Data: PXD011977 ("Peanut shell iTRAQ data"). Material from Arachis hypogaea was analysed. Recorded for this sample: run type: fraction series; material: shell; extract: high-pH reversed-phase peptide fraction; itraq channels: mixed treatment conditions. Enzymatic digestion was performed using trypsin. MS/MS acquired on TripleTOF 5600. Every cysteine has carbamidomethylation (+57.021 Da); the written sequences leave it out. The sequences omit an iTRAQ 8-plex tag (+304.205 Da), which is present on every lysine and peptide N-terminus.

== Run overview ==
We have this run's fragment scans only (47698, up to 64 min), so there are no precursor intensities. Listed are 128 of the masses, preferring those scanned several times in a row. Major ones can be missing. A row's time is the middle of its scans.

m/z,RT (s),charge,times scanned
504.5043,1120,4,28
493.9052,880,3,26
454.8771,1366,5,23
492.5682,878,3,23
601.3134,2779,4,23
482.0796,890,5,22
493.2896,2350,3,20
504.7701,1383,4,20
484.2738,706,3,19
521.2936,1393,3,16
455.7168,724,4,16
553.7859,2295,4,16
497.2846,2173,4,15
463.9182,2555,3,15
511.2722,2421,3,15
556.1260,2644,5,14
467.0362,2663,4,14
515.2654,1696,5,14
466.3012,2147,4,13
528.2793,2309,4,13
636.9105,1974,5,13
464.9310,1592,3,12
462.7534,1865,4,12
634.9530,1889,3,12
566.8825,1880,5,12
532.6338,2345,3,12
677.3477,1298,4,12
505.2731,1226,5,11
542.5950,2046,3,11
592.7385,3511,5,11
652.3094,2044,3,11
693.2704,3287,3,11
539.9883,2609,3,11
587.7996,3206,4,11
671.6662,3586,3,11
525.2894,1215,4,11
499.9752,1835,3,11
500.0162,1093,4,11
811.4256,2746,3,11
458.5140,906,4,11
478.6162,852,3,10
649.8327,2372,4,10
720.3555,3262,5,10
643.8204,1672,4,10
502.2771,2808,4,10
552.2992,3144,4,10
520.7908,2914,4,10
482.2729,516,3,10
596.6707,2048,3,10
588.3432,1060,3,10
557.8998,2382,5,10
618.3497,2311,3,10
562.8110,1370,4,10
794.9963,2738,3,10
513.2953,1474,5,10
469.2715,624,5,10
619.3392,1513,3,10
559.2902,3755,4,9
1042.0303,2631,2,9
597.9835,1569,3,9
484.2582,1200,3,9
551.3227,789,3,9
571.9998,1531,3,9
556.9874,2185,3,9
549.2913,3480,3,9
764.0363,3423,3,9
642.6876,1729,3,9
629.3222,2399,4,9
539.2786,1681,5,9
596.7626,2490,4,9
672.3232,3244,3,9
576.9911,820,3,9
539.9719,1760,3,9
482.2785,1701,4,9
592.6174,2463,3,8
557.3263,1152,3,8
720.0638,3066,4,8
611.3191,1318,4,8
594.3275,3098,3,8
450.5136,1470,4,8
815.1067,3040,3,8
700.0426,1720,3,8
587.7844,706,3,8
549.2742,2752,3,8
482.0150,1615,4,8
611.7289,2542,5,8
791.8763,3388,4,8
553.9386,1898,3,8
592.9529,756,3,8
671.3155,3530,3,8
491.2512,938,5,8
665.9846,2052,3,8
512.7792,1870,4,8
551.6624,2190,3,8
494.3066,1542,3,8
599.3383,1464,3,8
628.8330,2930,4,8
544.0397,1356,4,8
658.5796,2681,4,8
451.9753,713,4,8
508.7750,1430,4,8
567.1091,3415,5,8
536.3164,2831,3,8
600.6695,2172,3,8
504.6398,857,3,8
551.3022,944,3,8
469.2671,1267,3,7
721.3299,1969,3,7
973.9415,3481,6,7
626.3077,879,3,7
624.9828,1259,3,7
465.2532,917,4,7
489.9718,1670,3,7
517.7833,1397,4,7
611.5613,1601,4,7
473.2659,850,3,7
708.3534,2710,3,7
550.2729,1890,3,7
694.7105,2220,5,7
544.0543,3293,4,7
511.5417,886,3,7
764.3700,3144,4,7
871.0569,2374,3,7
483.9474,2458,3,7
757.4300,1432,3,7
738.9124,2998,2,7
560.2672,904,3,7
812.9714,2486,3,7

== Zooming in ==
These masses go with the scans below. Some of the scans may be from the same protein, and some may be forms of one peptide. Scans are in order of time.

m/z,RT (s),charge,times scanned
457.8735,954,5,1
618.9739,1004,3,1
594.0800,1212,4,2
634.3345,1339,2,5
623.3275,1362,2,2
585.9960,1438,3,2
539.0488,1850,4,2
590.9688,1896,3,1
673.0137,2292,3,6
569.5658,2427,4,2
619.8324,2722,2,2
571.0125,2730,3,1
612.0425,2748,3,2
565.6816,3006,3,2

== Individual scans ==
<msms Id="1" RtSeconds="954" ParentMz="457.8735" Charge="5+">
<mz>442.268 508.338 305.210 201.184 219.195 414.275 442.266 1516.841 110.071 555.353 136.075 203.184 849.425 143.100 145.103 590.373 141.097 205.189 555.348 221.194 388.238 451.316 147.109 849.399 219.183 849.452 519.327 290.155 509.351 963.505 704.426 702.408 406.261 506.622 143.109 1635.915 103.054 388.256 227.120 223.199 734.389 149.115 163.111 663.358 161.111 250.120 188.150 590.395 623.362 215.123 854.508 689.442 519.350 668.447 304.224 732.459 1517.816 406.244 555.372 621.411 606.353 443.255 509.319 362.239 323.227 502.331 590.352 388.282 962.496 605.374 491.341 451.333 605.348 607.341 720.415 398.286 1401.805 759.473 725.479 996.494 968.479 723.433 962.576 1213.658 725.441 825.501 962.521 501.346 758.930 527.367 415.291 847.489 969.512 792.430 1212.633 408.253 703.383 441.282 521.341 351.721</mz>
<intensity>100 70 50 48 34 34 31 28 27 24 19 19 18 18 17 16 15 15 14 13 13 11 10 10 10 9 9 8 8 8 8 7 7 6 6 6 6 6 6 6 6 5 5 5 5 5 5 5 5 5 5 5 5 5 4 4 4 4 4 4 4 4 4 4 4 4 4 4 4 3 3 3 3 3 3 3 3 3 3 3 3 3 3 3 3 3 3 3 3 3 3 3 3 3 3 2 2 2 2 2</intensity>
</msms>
Interpreted peaks: none made
Plausible peptides: none found

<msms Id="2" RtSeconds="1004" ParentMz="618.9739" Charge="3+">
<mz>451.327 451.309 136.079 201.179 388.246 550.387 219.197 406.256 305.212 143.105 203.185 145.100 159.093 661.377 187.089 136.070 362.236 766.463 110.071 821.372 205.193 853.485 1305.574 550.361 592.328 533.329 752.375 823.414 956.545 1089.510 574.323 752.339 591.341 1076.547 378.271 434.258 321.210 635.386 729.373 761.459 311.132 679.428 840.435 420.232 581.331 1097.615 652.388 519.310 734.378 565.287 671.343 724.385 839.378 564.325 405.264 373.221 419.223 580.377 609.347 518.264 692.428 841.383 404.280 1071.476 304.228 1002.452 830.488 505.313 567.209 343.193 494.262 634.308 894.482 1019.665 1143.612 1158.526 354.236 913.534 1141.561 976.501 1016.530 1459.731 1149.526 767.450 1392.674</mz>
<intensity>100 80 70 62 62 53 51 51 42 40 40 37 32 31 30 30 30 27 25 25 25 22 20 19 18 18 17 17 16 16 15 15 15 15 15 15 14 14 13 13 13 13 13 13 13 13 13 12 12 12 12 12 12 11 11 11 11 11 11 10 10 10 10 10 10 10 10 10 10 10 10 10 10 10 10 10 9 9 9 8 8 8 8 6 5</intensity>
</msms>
Interpreted peaks: y1 +K 451.327; y2 +V 550.387; y3 +E 679.428; y4 +S 766.463; y5 +S 853.485; y6 +Y 1016.530; b1 +T 406.256; b2 +W 592.328; b3 +C 752.375; b4 +S 839.378; b5 +Y 1002.452; b6 +S 1089.510; b8 +SE 1305.574; b2-H2O 574.323; b3-H2O 734.378; b4-H2O 821.372; b6-H2O 1071.476; b7-H2O 1158.526; a1 378.271; a2 564.325; a3 724.385; imm. Y 136.079; imm. W 159.093; cleaved tag 305.212
Plausible peptides:
* TWCSYSSEVK, probability 99%
Protein: Electron transporter/thiol-disulfide exchange intermediate protein (Ahy_B02g058964, B4UW61)

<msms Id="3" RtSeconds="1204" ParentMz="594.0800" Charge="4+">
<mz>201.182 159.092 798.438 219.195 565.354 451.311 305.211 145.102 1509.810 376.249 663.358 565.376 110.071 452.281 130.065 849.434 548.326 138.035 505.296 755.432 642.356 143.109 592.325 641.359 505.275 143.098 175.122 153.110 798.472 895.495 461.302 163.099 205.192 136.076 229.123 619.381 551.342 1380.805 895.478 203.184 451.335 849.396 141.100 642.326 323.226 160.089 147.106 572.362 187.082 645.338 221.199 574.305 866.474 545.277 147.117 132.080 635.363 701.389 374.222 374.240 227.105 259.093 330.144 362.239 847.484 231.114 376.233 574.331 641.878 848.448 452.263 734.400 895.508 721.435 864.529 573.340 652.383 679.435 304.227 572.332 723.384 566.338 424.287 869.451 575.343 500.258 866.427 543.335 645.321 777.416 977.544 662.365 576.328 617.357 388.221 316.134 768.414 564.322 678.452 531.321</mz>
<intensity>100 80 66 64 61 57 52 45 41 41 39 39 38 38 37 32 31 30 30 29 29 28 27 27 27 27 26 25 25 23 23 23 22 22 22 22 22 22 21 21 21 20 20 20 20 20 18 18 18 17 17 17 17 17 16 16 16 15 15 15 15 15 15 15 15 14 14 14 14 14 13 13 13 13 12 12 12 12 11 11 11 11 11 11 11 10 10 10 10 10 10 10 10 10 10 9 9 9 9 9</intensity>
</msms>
Interpreted peaks: y1 +K 451.311; y2 +N 565.354; y3 +I 678.452; y4 +W 864.529; b1 +A 376.249; b2 +E 505.296; b3 +S 592.325; b4 +A 663.358; b5 +A 734.400; b6 +D 849.434; b7^2+ +K 641.359; b8 +V 1380.805; b9 +E 1509.810; b9^2+ 755.432; b10^2+ +W 848.448; y2-NH3 548.326; y4-NH3 847.484; b3-H2O 574.305; b4-H2O 645.338; a3 564.322; a4 635.363; internal-ADK 619.381; imm. W 159.092; cleaved tag 305.211
Plausible peptides:
* AESAADKVEWINK, probability 99%
Protein: dynamin GTPase (Ahy_A08g040720, A0A445C0J8)

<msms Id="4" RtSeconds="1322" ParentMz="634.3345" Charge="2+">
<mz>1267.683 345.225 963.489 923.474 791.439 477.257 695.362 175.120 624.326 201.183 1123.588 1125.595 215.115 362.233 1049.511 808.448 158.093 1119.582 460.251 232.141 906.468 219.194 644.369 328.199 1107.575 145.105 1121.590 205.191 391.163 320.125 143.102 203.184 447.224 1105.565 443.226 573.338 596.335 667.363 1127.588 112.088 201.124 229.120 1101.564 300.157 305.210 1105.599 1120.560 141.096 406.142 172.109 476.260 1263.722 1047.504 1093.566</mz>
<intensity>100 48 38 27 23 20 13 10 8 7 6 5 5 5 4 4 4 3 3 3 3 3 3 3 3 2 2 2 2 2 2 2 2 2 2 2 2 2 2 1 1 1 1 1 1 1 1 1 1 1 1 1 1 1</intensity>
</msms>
Interpreted peaks: y1 +R 175.120; y2 +G 232.141; y3 +I 345.225; y4 +D 460.251; y5 +I 573.338; y6 +A 644.369; y7 +F 791.439; y8 +D 906.468; b1 +G 362.233; b2 +D 477.257; b3 +F 624.326; b4 +A 695.362; b5 +I 808.448; b6 +D 923.474; b8 +IG 1093.566; y1-NH3 158.093; y2-NH3 215.115; y3-NH3 328.199; y4-NH3 443.226; a3 596.335; a4 667.363; precursor 1267.683; internal-ID-CO 201.124; internal-ID 229.120; internal-AID 300.157; internal-DFAI 447.224; imm. R-NH3 112.088; cleaved tag 305.210
Plausible peptides:
* GDFAIDIGR, probability 99%
Protein: Nucleoside diphosphate kinase (Ahy_A09g045992, Q45W80)

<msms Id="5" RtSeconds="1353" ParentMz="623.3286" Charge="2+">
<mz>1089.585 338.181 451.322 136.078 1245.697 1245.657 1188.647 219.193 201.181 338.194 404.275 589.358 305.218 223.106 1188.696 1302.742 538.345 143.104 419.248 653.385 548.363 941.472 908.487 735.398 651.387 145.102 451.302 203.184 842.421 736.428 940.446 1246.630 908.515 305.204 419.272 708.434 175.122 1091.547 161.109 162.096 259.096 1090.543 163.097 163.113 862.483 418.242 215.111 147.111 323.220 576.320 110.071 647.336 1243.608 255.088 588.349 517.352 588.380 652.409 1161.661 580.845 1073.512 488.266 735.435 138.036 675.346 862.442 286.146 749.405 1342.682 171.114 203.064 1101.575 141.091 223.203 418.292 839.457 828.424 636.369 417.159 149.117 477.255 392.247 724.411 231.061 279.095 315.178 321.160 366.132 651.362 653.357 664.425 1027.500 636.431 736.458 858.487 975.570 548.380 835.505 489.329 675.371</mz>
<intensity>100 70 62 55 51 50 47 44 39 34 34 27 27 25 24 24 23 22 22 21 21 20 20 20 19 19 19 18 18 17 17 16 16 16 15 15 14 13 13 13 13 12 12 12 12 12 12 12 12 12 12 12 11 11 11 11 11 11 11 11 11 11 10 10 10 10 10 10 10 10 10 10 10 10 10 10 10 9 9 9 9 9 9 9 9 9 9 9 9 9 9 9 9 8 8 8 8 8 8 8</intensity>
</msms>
Interpreted peaks: y1 +R 175.122; y2 +Y 338.181; y6 842.421; b1 +V 404.275; b2 +I 517.352; b3 +F 664.425; b5 +ED 908.515; y2-NH3 321.160; a3 636.431; precursor 1245.657; imm. Y 136.078
Plausible peptides:
* VIFEDYR, probability 80%
* other, probability 20%
Protein: Uncharacterized protein (Ahy_B10g105865, A0A444X945), if the peptide is right

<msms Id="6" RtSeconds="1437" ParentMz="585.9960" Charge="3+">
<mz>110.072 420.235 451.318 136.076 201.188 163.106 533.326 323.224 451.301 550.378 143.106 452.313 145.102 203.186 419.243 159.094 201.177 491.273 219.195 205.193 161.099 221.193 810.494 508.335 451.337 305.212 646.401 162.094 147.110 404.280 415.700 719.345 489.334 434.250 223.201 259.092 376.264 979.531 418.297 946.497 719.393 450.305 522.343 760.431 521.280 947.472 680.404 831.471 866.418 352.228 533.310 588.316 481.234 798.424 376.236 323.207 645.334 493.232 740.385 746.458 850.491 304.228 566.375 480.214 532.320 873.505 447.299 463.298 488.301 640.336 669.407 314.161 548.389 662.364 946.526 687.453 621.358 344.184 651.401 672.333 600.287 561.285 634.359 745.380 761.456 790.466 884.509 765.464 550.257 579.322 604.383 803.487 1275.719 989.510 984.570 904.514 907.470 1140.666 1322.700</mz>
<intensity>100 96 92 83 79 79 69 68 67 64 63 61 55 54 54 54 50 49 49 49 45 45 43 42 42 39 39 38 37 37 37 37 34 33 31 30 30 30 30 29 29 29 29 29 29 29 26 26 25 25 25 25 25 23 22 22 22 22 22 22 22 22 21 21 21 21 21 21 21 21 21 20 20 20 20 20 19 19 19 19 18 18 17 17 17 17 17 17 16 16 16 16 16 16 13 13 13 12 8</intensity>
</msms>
Interpreted peaks: y1 +K 451.318; y2 +V 550.378; y4 +PY 810.494; b1 +D 420.235; b2 +L 533.326; b3 +L 646.401; b5 +GG 760.431; b6 +A 831.471; b7 +D 946.526; y6-NH3 979.531; a6 803.487; imm. Y 136.076; cleaved tag 305.212
Plausible peptides:
* DLLGGADPYVK, probability 95%
Protein: Synaptotagmin-2 (Ahy_B06g079813, A0A444YGB7)

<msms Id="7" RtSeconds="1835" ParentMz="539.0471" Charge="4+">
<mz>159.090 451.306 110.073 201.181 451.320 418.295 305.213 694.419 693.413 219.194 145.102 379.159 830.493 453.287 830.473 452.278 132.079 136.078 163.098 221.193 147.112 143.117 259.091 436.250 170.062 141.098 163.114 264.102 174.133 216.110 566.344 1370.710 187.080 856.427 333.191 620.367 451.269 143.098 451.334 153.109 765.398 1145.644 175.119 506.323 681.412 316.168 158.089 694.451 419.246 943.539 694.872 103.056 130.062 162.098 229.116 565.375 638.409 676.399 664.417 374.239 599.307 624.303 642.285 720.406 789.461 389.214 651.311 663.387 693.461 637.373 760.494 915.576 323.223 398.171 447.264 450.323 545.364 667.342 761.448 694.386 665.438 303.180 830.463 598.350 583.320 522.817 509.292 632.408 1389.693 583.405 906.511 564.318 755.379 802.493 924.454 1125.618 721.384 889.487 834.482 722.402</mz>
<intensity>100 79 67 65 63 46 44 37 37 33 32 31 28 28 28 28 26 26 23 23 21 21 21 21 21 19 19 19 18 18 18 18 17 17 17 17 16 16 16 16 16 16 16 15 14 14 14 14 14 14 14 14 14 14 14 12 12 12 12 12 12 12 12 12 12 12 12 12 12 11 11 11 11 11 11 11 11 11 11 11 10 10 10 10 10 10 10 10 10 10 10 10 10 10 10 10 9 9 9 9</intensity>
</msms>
Interpreted peaks: y1 +K 451.320; y2 +W 637.373; y3 +G 694.419; b1 +F 452.278; b2 +L 565.375; b3 +Q 693.413; b4 +H 830.473; b5 +I 943.539; b6^2+ +T 522.817; b7 +T 1145.644; b10^2+ +GEG 694.872; y2-NH3 620.367; y11-NH3^2+ 722.402; b3-NH3 676.399; b7-H2O^2+ 564.318; b10-H2O 1370.710; b11-H2O^2+ 721.384; a3 665.438; a4 802.493; a5 915.576; imm. H 110.073; imm. W 159.090; cleaved tag 305.213
Plausible peptides:
* FLQHITTGEGAGWK, probability 98%
Protein: dynamin GTPase (Ahy_A08g040720, A0A445C0J8)

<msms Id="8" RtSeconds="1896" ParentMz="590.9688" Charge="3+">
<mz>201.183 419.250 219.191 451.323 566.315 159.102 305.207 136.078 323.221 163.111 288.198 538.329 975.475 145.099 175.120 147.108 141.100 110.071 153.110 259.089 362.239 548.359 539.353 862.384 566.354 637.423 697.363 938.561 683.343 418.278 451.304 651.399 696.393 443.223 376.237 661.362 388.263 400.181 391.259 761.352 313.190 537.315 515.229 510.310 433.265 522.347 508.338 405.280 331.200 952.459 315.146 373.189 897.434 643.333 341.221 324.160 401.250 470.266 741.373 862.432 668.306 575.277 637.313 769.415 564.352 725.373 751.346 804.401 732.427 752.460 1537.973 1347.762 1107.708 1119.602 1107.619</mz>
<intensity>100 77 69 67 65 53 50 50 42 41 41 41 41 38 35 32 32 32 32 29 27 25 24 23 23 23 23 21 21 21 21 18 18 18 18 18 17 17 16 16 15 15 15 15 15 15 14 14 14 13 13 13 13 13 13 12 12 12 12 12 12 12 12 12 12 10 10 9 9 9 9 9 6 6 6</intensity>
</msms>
Interpreted peaks: y1 +R 175.120; y2 +L 288.198; y5^2+ +DED 324.160; y6 +N 761.352; y7 +T 862.384; y8 +L 975.475; b1 +N 419.250; b2 +F 566.315; b3 +M 697.363; y4-NH3 515.229; y5-H2O^2+ 315.146; y11-NH3^2+ 668.306; b7-NH3 1107.619; a1 391.259; a2 538.329; cleaved tag 305.207
Plausible peptides:
* NFMVLTNDEDLR, probability 95%
Protein: Importin N-terminal domain-containing protein (Ahy_B10g101403, A0A444WZK5)

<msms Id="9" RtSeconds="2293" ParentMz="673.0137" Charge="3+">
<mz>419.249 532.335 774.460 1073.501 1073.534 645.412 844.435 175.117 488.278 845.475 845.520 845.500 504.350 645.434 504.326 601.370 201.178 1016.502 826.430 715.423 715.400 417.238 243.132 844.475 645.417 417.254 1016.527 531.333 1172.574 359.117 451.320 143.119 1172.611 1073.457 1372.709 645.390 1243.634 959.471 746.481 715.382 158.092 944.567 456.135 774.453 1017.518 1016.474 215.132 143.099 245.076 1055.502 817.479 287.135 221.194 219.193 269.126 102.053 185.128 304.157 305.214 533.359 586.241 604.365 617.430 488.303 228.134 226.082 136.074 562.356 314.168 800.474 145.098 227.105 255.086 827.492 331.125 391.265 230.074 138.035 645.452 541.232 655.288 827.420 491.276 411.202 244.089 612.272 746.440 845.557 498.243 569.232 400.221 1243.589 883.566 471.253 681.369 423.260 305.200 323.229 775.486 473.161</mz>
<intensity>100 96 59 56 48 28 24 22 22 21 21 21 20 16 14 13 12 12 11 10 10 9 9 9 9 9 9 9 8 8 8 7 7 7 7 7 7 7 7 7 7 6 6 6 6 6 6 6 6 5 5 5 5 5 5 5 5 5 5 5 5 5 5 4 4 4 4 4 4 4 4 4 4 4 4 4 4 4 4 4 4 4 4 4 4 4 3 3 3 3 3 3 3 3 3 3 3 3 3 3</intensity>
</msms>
Interpreted peaks: y1 +R 175.117; y2 +E 304.157; y3 +L 417.238; y4 +A 488.278; y5 +L 601.370; y6 +N 715.400; y7 +E 844.435; y8 +D 959.471; y9 +G 1016.502; y10 +G 1073.534; y11 +V 1172.574; y12 +A 1243.634; b1 +N 419.249; b2 +I 532.335; b3 +L 645.417; b4 +E 774.460; b5 +A 845.500; b6 +V 944.567; y1-NH3 158.092; y2-NH3 287.135; y3-NH3 400.221; y4-NH3 471.253; y7-H2O 826.430; y7-NH3 827.420; y10-H2O 1055.502; b5-H2O 827.492; a1 391.265; a2 504.350; a3 617.430; internal-LA 185.128; internal-EN-H2O 226.082; internal-NL 228.134; internal-GGD 230.074; internal-LE 243.132; internal-EN 244.089; internal-DE 245.076; internal-LEA 314.168; internal-DEN 359.117; imm. E 102.053; cleaved tag 305.214; y9 iso1 1017.518
Plausible peptides:
* NILEAVGGDENLALER, probability 99%
Protein: E2 ubiquitin-conjugating enzyme (Ahy_A08g041189, A0A445C1Y5)

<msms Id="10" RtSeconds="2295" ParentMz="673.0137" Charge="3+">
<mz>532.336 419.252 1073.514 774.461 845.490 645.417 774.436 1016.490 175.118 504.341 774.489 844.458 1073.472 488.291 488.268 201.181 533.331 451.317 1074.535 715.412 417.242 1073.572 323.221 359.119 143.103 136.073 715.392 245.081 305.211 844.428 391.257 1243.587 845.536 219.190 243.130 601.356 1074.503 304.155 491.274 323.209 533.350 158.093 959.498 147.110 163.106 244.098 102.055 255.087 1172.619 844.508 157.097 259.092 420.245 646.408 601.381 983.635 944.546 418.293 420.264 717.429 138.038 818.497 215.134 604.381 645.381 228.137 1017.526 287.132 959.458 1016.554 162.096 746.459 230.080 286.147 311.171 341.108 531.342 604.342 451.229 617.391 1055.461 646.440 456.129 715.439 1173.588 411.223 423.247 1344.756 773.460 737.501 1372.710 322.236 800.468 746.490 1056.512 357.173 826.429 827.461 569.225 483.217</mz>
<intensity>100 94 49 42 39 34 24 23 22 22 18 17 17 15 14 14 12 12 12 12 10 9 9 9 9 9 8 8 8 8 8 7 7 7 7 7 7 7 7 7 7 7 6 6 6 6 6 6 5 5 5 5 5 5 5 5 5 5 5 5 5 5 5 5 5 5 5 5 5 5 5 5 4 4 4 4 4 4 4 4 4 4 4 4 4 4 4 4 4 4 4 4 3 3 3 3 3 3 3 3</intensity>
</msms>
The same precursor as scan 9 and at about the same time. Recurring here: scan 9's b6, y1, y2, y3, y5, y6, y9 and y10.
Interpreted peaks: y1 +R 175.118; y2 +E 304.155; y3 +L 417.242; y4 +A 488.291; y5 +L 601.356; y6 +N 715.412; y7 +E 844.458; y8 +D 959.498; y9 +G 1016.490; y10 +G 1073.514; y11 +V 1172.619; y12 +A 1243.587; y13 +E 1372.710; b1 +N 419.252; b2 +I 532.336; b3 +L 645.417; b4 +E 774.461; b5 +A 845.490; b6 +V 944.546; b9 +GGD 1173.588; y1-NH3 158.093; y2-H2O 286.147; y2-NH3 287.132; y7-H2O 826.429; y10-NH3 1056.512; b5-H2O 827.461; a1 391.257; a2 504.341; a4 746.459; internal-VG 157.097; internal-LE-CO 215.134; internal-NL 228.137; internal-GGD 230.080; internal-LE 243.130; internal-DEN-H2O 341.108; internal-ENL 357.173; internal-DEN 359.119; imm. E 102.055; cleaved tag 305.211; b2 iso1 533.331; y10 iso1 1074.503
Plausible peptides:
* NILEAVGGDENLALER, probability 99%
Protein: E2 ubiquitin-conjugating enzyme (Ahy_A08g041189, A0A445C1Y5)

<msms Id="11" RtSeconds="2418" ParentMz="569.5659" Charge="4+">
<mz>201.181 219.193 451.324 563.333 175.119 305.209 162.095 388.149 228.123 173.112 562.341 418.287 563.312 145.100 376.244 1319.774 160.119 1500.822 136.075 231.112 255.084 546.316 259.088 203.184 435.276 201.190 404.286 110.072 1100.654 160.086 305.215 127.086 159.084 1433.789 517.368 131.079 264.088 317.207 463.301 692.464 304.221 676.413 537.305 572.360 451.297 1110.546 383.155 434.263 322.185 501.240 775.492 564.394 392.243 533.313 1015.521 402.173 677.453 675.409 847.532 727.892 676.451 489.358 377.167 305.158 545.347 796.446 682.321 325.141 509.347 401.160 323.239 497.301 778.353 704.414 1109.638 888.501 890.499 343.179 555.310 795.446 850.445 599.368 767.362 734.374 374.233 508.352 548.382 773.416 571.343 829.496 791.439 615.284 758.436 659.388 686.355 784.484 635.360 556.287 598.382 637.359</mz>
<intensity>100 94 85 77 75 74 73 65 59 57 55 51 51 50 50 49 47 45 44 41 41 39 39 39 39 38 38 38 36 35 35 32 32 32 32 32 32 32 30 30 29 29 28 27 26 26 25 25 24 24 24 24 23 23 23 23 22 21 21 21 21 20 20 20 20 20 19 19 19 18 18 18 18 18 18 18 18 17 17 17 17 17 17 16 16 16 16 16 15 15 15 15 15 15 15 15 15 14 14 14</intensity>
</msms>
Interpreted peaks: y1 +R 175.119; y2 +F 322.185; y3 +I 435.276; y4 +Q 563.333; y5 +L 676.413; y6 +V 775.492; y7 +D 890.499; b4 1100.654; b5^2+ +P 599.368; b8 +TSD 1500.822; y2-NH3 305.158; y4-NH3 546.316; y5-NH3 659.388; y6-NH3 758.436; b9-H2O^2+ 791.439; cleaved tag 305.215
Plausible peptides:
* KESFPTSDVLQIFR, probability 99%
Protein: non-specific serine/threonine protein kinase (Ahy_A01g000270, A0A445EK21)

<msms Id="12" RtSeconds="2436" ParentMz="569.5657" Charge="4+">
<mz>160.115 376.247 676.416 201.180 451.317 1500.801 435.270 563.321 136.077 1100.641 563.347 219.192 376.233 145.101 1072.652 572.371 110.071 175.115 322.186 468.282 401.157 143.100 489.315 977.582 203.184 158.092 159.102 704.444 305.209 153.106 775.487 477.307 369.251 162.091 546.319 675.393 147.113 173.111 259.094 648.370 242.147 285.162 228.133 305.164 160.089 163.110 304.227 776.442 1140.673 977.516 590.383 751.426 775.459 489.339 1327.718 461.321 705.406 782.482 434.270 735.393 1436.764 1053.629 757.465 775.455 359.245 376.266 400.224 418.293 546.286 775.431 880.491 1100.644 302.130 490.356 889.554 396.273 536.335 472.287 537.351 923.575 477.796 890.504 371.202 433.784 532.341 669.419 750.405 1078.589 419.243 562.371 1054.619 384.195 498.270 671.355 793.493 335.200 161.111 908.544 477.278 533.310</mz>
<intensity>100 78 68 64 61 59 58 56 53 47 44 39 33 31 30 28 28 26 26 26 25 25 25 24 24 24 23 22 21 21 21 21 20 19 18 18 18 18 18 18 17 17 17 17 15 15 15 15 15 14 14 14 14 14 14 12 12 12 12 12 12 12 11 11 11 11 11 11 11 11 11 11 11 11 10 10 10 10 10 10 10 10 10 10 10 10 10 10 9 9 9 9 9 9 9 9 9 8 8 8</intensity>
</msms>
The same precursor as scan 11 and at about the same time. The peaks in common include scan 11's b8, y1, y2, y3, y4, y5, y6 and y7.
Interpreted peaks: y1 +R 175.115; y2 +F 322.186; y3 +I 435.270; y4 +Q 563.321; y5 +L 676.416; y6 +V 775.487; y7 +D 890.504; y8 +S 977.516; y9 +T 1078.589; b1^2+ +K 369.251; b2^2+ +E 433.784; b3^2+ +S 477.307; b4 +F 1100.644; b8 1500.801; b12^2+ 977.582; y1-NH3 158.092; y2-NH3 305.164; y4-NH3 546.319; b3-H2O^2+ 468.282; a4 1072.652; internal-SDV 302.130; cleaved tag 305.209
Plausible peptides:
* KESFPTSDVLQIFR, probability 99%
Protein: non-specific serine/threonine protein kinase (Ahy_A01g000270, A0A445EK21)

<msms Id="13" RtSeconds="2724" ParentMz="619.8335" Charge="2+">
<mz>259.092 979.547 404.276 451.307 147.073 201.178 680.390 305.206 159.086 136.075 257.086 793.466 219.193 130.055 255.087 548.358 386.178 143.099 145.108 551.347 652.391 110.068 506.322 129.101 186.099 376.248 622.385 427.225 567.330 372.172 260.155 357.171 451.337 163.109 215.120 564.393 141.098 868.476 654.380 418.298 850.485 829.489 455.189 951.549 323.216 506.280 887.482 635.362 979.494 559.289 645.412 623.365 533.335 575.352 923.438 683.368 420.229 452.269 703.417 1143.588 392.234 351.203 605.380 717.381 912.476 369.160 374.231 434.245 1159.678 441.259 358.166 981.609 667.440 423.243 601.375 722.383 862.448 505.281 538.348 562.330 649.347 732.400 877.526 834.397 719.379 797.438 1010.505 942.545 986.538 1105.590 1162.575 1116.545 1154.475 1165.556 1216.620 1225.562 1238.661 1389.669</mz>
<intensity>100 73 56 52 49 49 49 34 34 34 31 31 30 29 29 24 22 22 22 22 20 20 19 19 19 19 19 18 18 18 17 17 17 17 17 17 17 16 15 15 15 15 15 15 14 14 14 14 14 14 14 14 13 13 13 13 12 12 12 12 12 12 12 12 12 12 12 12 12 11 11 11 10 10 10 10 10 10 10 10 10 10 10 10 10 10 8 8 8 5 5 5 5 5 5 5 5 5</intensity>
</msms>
Interpreted peaks: y1 +Q 147.073; y2 +L 260.155; y5 +LGE 559.289; b1 +V 404.276; b2 +F 551.347; b3 +E 680.390; b4 +L 793.466; b5 +G 850.485; b6 +E 979.547; y1-NH3 130.055; y3-NH3 372.172; b2-H2O 533.335; a3 652.391; precursor 1238.661; cleaved tag 305.206
Plausible peptides:
* VFELGELQ, probability 99%
Protein: Uncharacterized protein (Ahy_A03g012384, A0A445DTA5)

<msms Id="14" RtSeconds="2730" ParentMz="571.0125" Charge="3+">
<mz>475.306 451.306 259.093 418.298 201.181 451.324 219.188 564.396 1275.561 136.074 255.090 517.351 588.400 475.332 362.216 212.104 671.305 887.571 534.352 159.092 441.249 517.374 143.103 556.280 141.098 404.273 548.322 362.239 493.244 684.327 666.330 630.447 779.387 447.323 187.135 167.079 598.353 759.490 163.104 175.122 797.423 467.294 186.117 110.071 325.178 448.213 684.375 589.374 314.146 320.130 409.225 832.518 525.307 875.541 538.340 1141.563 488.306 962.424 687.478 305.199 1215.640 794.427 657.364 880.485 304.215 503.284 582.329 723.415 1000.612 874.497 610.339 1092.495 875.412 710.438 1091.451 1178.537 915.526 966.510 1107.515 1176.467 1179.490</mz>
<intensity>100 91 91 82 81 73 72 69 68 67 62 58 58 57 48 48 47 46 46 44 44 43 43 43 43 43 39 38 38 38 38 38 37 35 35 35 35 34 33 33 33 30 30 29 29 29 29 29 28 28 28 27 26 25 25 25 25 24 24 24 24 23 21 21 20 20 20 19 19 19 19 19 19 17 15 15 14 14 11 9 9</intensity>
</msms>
Interpreted peaks: y1 +K 451.324; y2 +M(+15.99) 598.353; b1 +L 418.298; b2 +V 517.374; b3 +I 630.447; b4 +E 759.490; b5 +Q 887.571; b6 +L 1000.612; y2-CH4SO 534.352
Plausible peptides:
* LVIEQLLM(+15.99)K, probability 90%
Protein: Protein KAKU4 (Ahy_B08g089639, A0A444XYE4)

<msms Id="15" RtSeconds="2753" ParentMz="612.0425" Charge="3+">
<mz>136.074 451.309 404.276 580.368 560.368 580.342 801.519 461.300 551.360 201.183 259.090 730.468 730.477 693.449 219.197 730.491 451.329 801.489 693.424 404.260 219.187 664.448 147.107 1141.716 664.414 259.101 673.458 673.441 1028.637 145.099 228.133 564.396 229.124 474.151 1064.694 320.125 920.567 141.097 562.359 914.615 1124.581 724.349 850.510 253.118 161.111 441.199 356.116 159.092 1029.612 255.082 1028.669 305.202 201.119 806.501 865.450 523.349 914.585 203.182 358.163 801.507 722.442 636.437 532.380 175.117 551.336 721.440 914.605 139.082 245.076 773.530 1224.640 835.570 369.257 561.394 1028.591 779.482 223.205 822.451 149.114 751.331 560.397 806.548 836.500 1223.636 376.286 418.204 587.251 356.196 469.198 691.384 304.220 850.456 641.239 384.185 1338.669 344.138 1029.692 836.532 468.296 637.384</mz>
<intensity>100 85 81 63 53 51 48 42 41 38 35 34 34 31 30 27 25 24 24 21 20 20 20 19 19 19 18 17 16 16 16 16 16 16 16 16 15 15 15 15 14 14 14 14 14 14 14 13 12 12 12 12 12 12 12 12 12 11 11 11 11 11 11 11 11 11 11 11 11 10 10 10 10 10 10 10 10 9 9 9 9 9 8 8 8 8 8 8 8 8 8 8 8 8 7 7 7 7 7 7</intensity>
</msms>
Interpreted peaks: y1 +K 451.309; y2 +E 580.368; y3 +I 693.449; y4 +L 806.548; y5 +N 920.567; b1 +V 404.276; b2 +G 461.300; b3 +V 560.368; b4 +I 673.458; b5 +G 730.477; b6 +A 801.519; b7 +L 914.605; b8 +N 1028.637; b9 +L 1141.716; y2-H2O 562.359; a1 376.286; a3 532.380; internal-GALN 356.196
Plausible peptides:
* VGVIGALNLIEK, probability 99%
Protein: Dipeptide epimerase (Ahy_B03g061924, A0A444ZSH0)

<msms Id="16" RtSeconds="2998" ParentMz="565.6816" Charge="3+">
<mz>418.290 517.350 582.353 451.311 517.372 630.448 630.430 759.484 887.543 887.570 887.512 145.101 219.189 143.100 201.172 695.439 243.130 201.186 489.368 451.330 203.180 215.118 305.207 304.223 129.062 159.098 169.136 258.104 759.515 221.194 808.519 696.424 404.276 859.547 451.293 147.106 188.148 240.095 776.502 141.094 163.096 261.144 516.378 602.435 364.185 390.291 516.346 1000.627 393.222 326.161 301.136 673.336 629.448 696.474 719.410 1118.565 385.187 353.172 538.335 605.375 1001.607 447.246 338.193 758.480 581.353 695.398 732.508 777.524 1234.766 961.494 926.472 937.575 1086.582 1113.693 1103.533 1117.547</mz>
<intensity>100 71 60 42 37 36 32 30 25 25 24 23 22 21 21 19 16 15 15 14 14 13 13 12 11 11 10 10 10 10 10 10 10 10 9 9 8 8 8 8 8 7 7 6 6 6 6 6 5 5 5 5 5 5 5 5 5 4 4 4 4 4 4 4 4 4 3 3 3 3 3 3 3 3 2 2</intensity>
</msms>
Relative to scan 14, this peptide measures about 15.99 Da lighter. The peaks in common include scan 14's b1, b2, b3, b4 and b6. Shifted by that mass: that scan's y2 to 582.353.
Interpreted peaks: y1 +K 451.311; y2 +M 582.353; y3 +L 695.439; y4 +L 808.519; b1 +L 418.290; b2 +V 517.372; b3 +I 630.448; b4 +E 759.484; b5 +Q 887.543; b6 +L 1000.627; b7 +L 1113.693; y7-NH3^2+ 581.353; a1 390.291; a2 489.368; a3 602.435; a5 859.547; cleaved tag 305.207
Plausible peptides:
* LVIEQLLMK, probability 99%
Protein: Protein KAKU4 (Ahy_B08g089639, A0A444XYE4)

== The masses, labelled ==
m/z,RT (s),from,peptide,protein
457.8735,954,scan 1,not assigned,-
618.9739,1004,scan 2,TWCSYSSEVK,Electron transporter/thiol-disulfide exchange intermediate protein (B4UW61)
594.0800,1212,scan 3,AESAADKVEWINK,dynamin GTPase (A0A445C0J8)
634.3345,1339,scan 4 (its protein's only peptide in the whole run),GDFAIDIGR,Nucleoside diphosphate kinase (Q45W80) (rests on one peptide)
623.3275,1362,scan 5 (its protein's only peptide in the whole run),VIFEDYR (uncertain),"Uncharacterized protein (A0A444X945), if the peptide is right (rests on one peptide)"
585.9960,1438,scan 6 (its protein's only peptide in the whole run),DLLGGADPYVK,Synaptotagmin-2 (A0A444YGB7) (rests on one peptide)
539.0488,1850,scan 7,FLQHITTGEGAGWK,dynamin GTPase (A0A445C0J8)
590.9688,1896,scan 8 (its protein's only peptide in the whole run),NFMVLTNDEDLR,Importin N-terminal domain-containing protein (A0A444WZK5) (rests on one peptide)
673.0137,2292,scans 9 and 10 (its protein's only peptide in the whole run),NILEAVGGDENLALER,E2 ubiquitin-conjugating enzyme (A0A445C1Y5) (rests on one peptide)
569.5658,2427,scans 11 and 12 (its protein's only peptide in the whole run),KESFPTSDVLQIFR,non-specific serine/threonine protein kinase (A0A445EK21) (rests on one peptide)
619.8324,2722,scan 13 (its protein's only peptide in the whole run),VFELGELQ,Uncharacterized protein (A0A445DTA5) (rests on one peptide)
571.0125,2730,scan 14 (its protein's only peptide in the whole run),LVIEQLLM(+15.99)K,Protein KAKU4 (A0A444XYE4) (rests on one peptide)
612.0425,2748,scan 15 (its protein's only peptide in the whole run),VGVIGALNLIEK,Dipeptide epimerase (A0A444ZSH0) (rests on one peptide)
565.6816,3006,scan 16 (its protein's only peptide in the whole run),LVIEQLLMK,Protein KAKU4 (A0A444XYE4) (rests on one peptide)

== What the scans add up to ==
- Scans 3 and 7: 2 peptides of dynamin GTPase (Ahy_A08g040720, A0A445C0J8). These scans cover residues 351-364 and 764-776 of its 999 residues.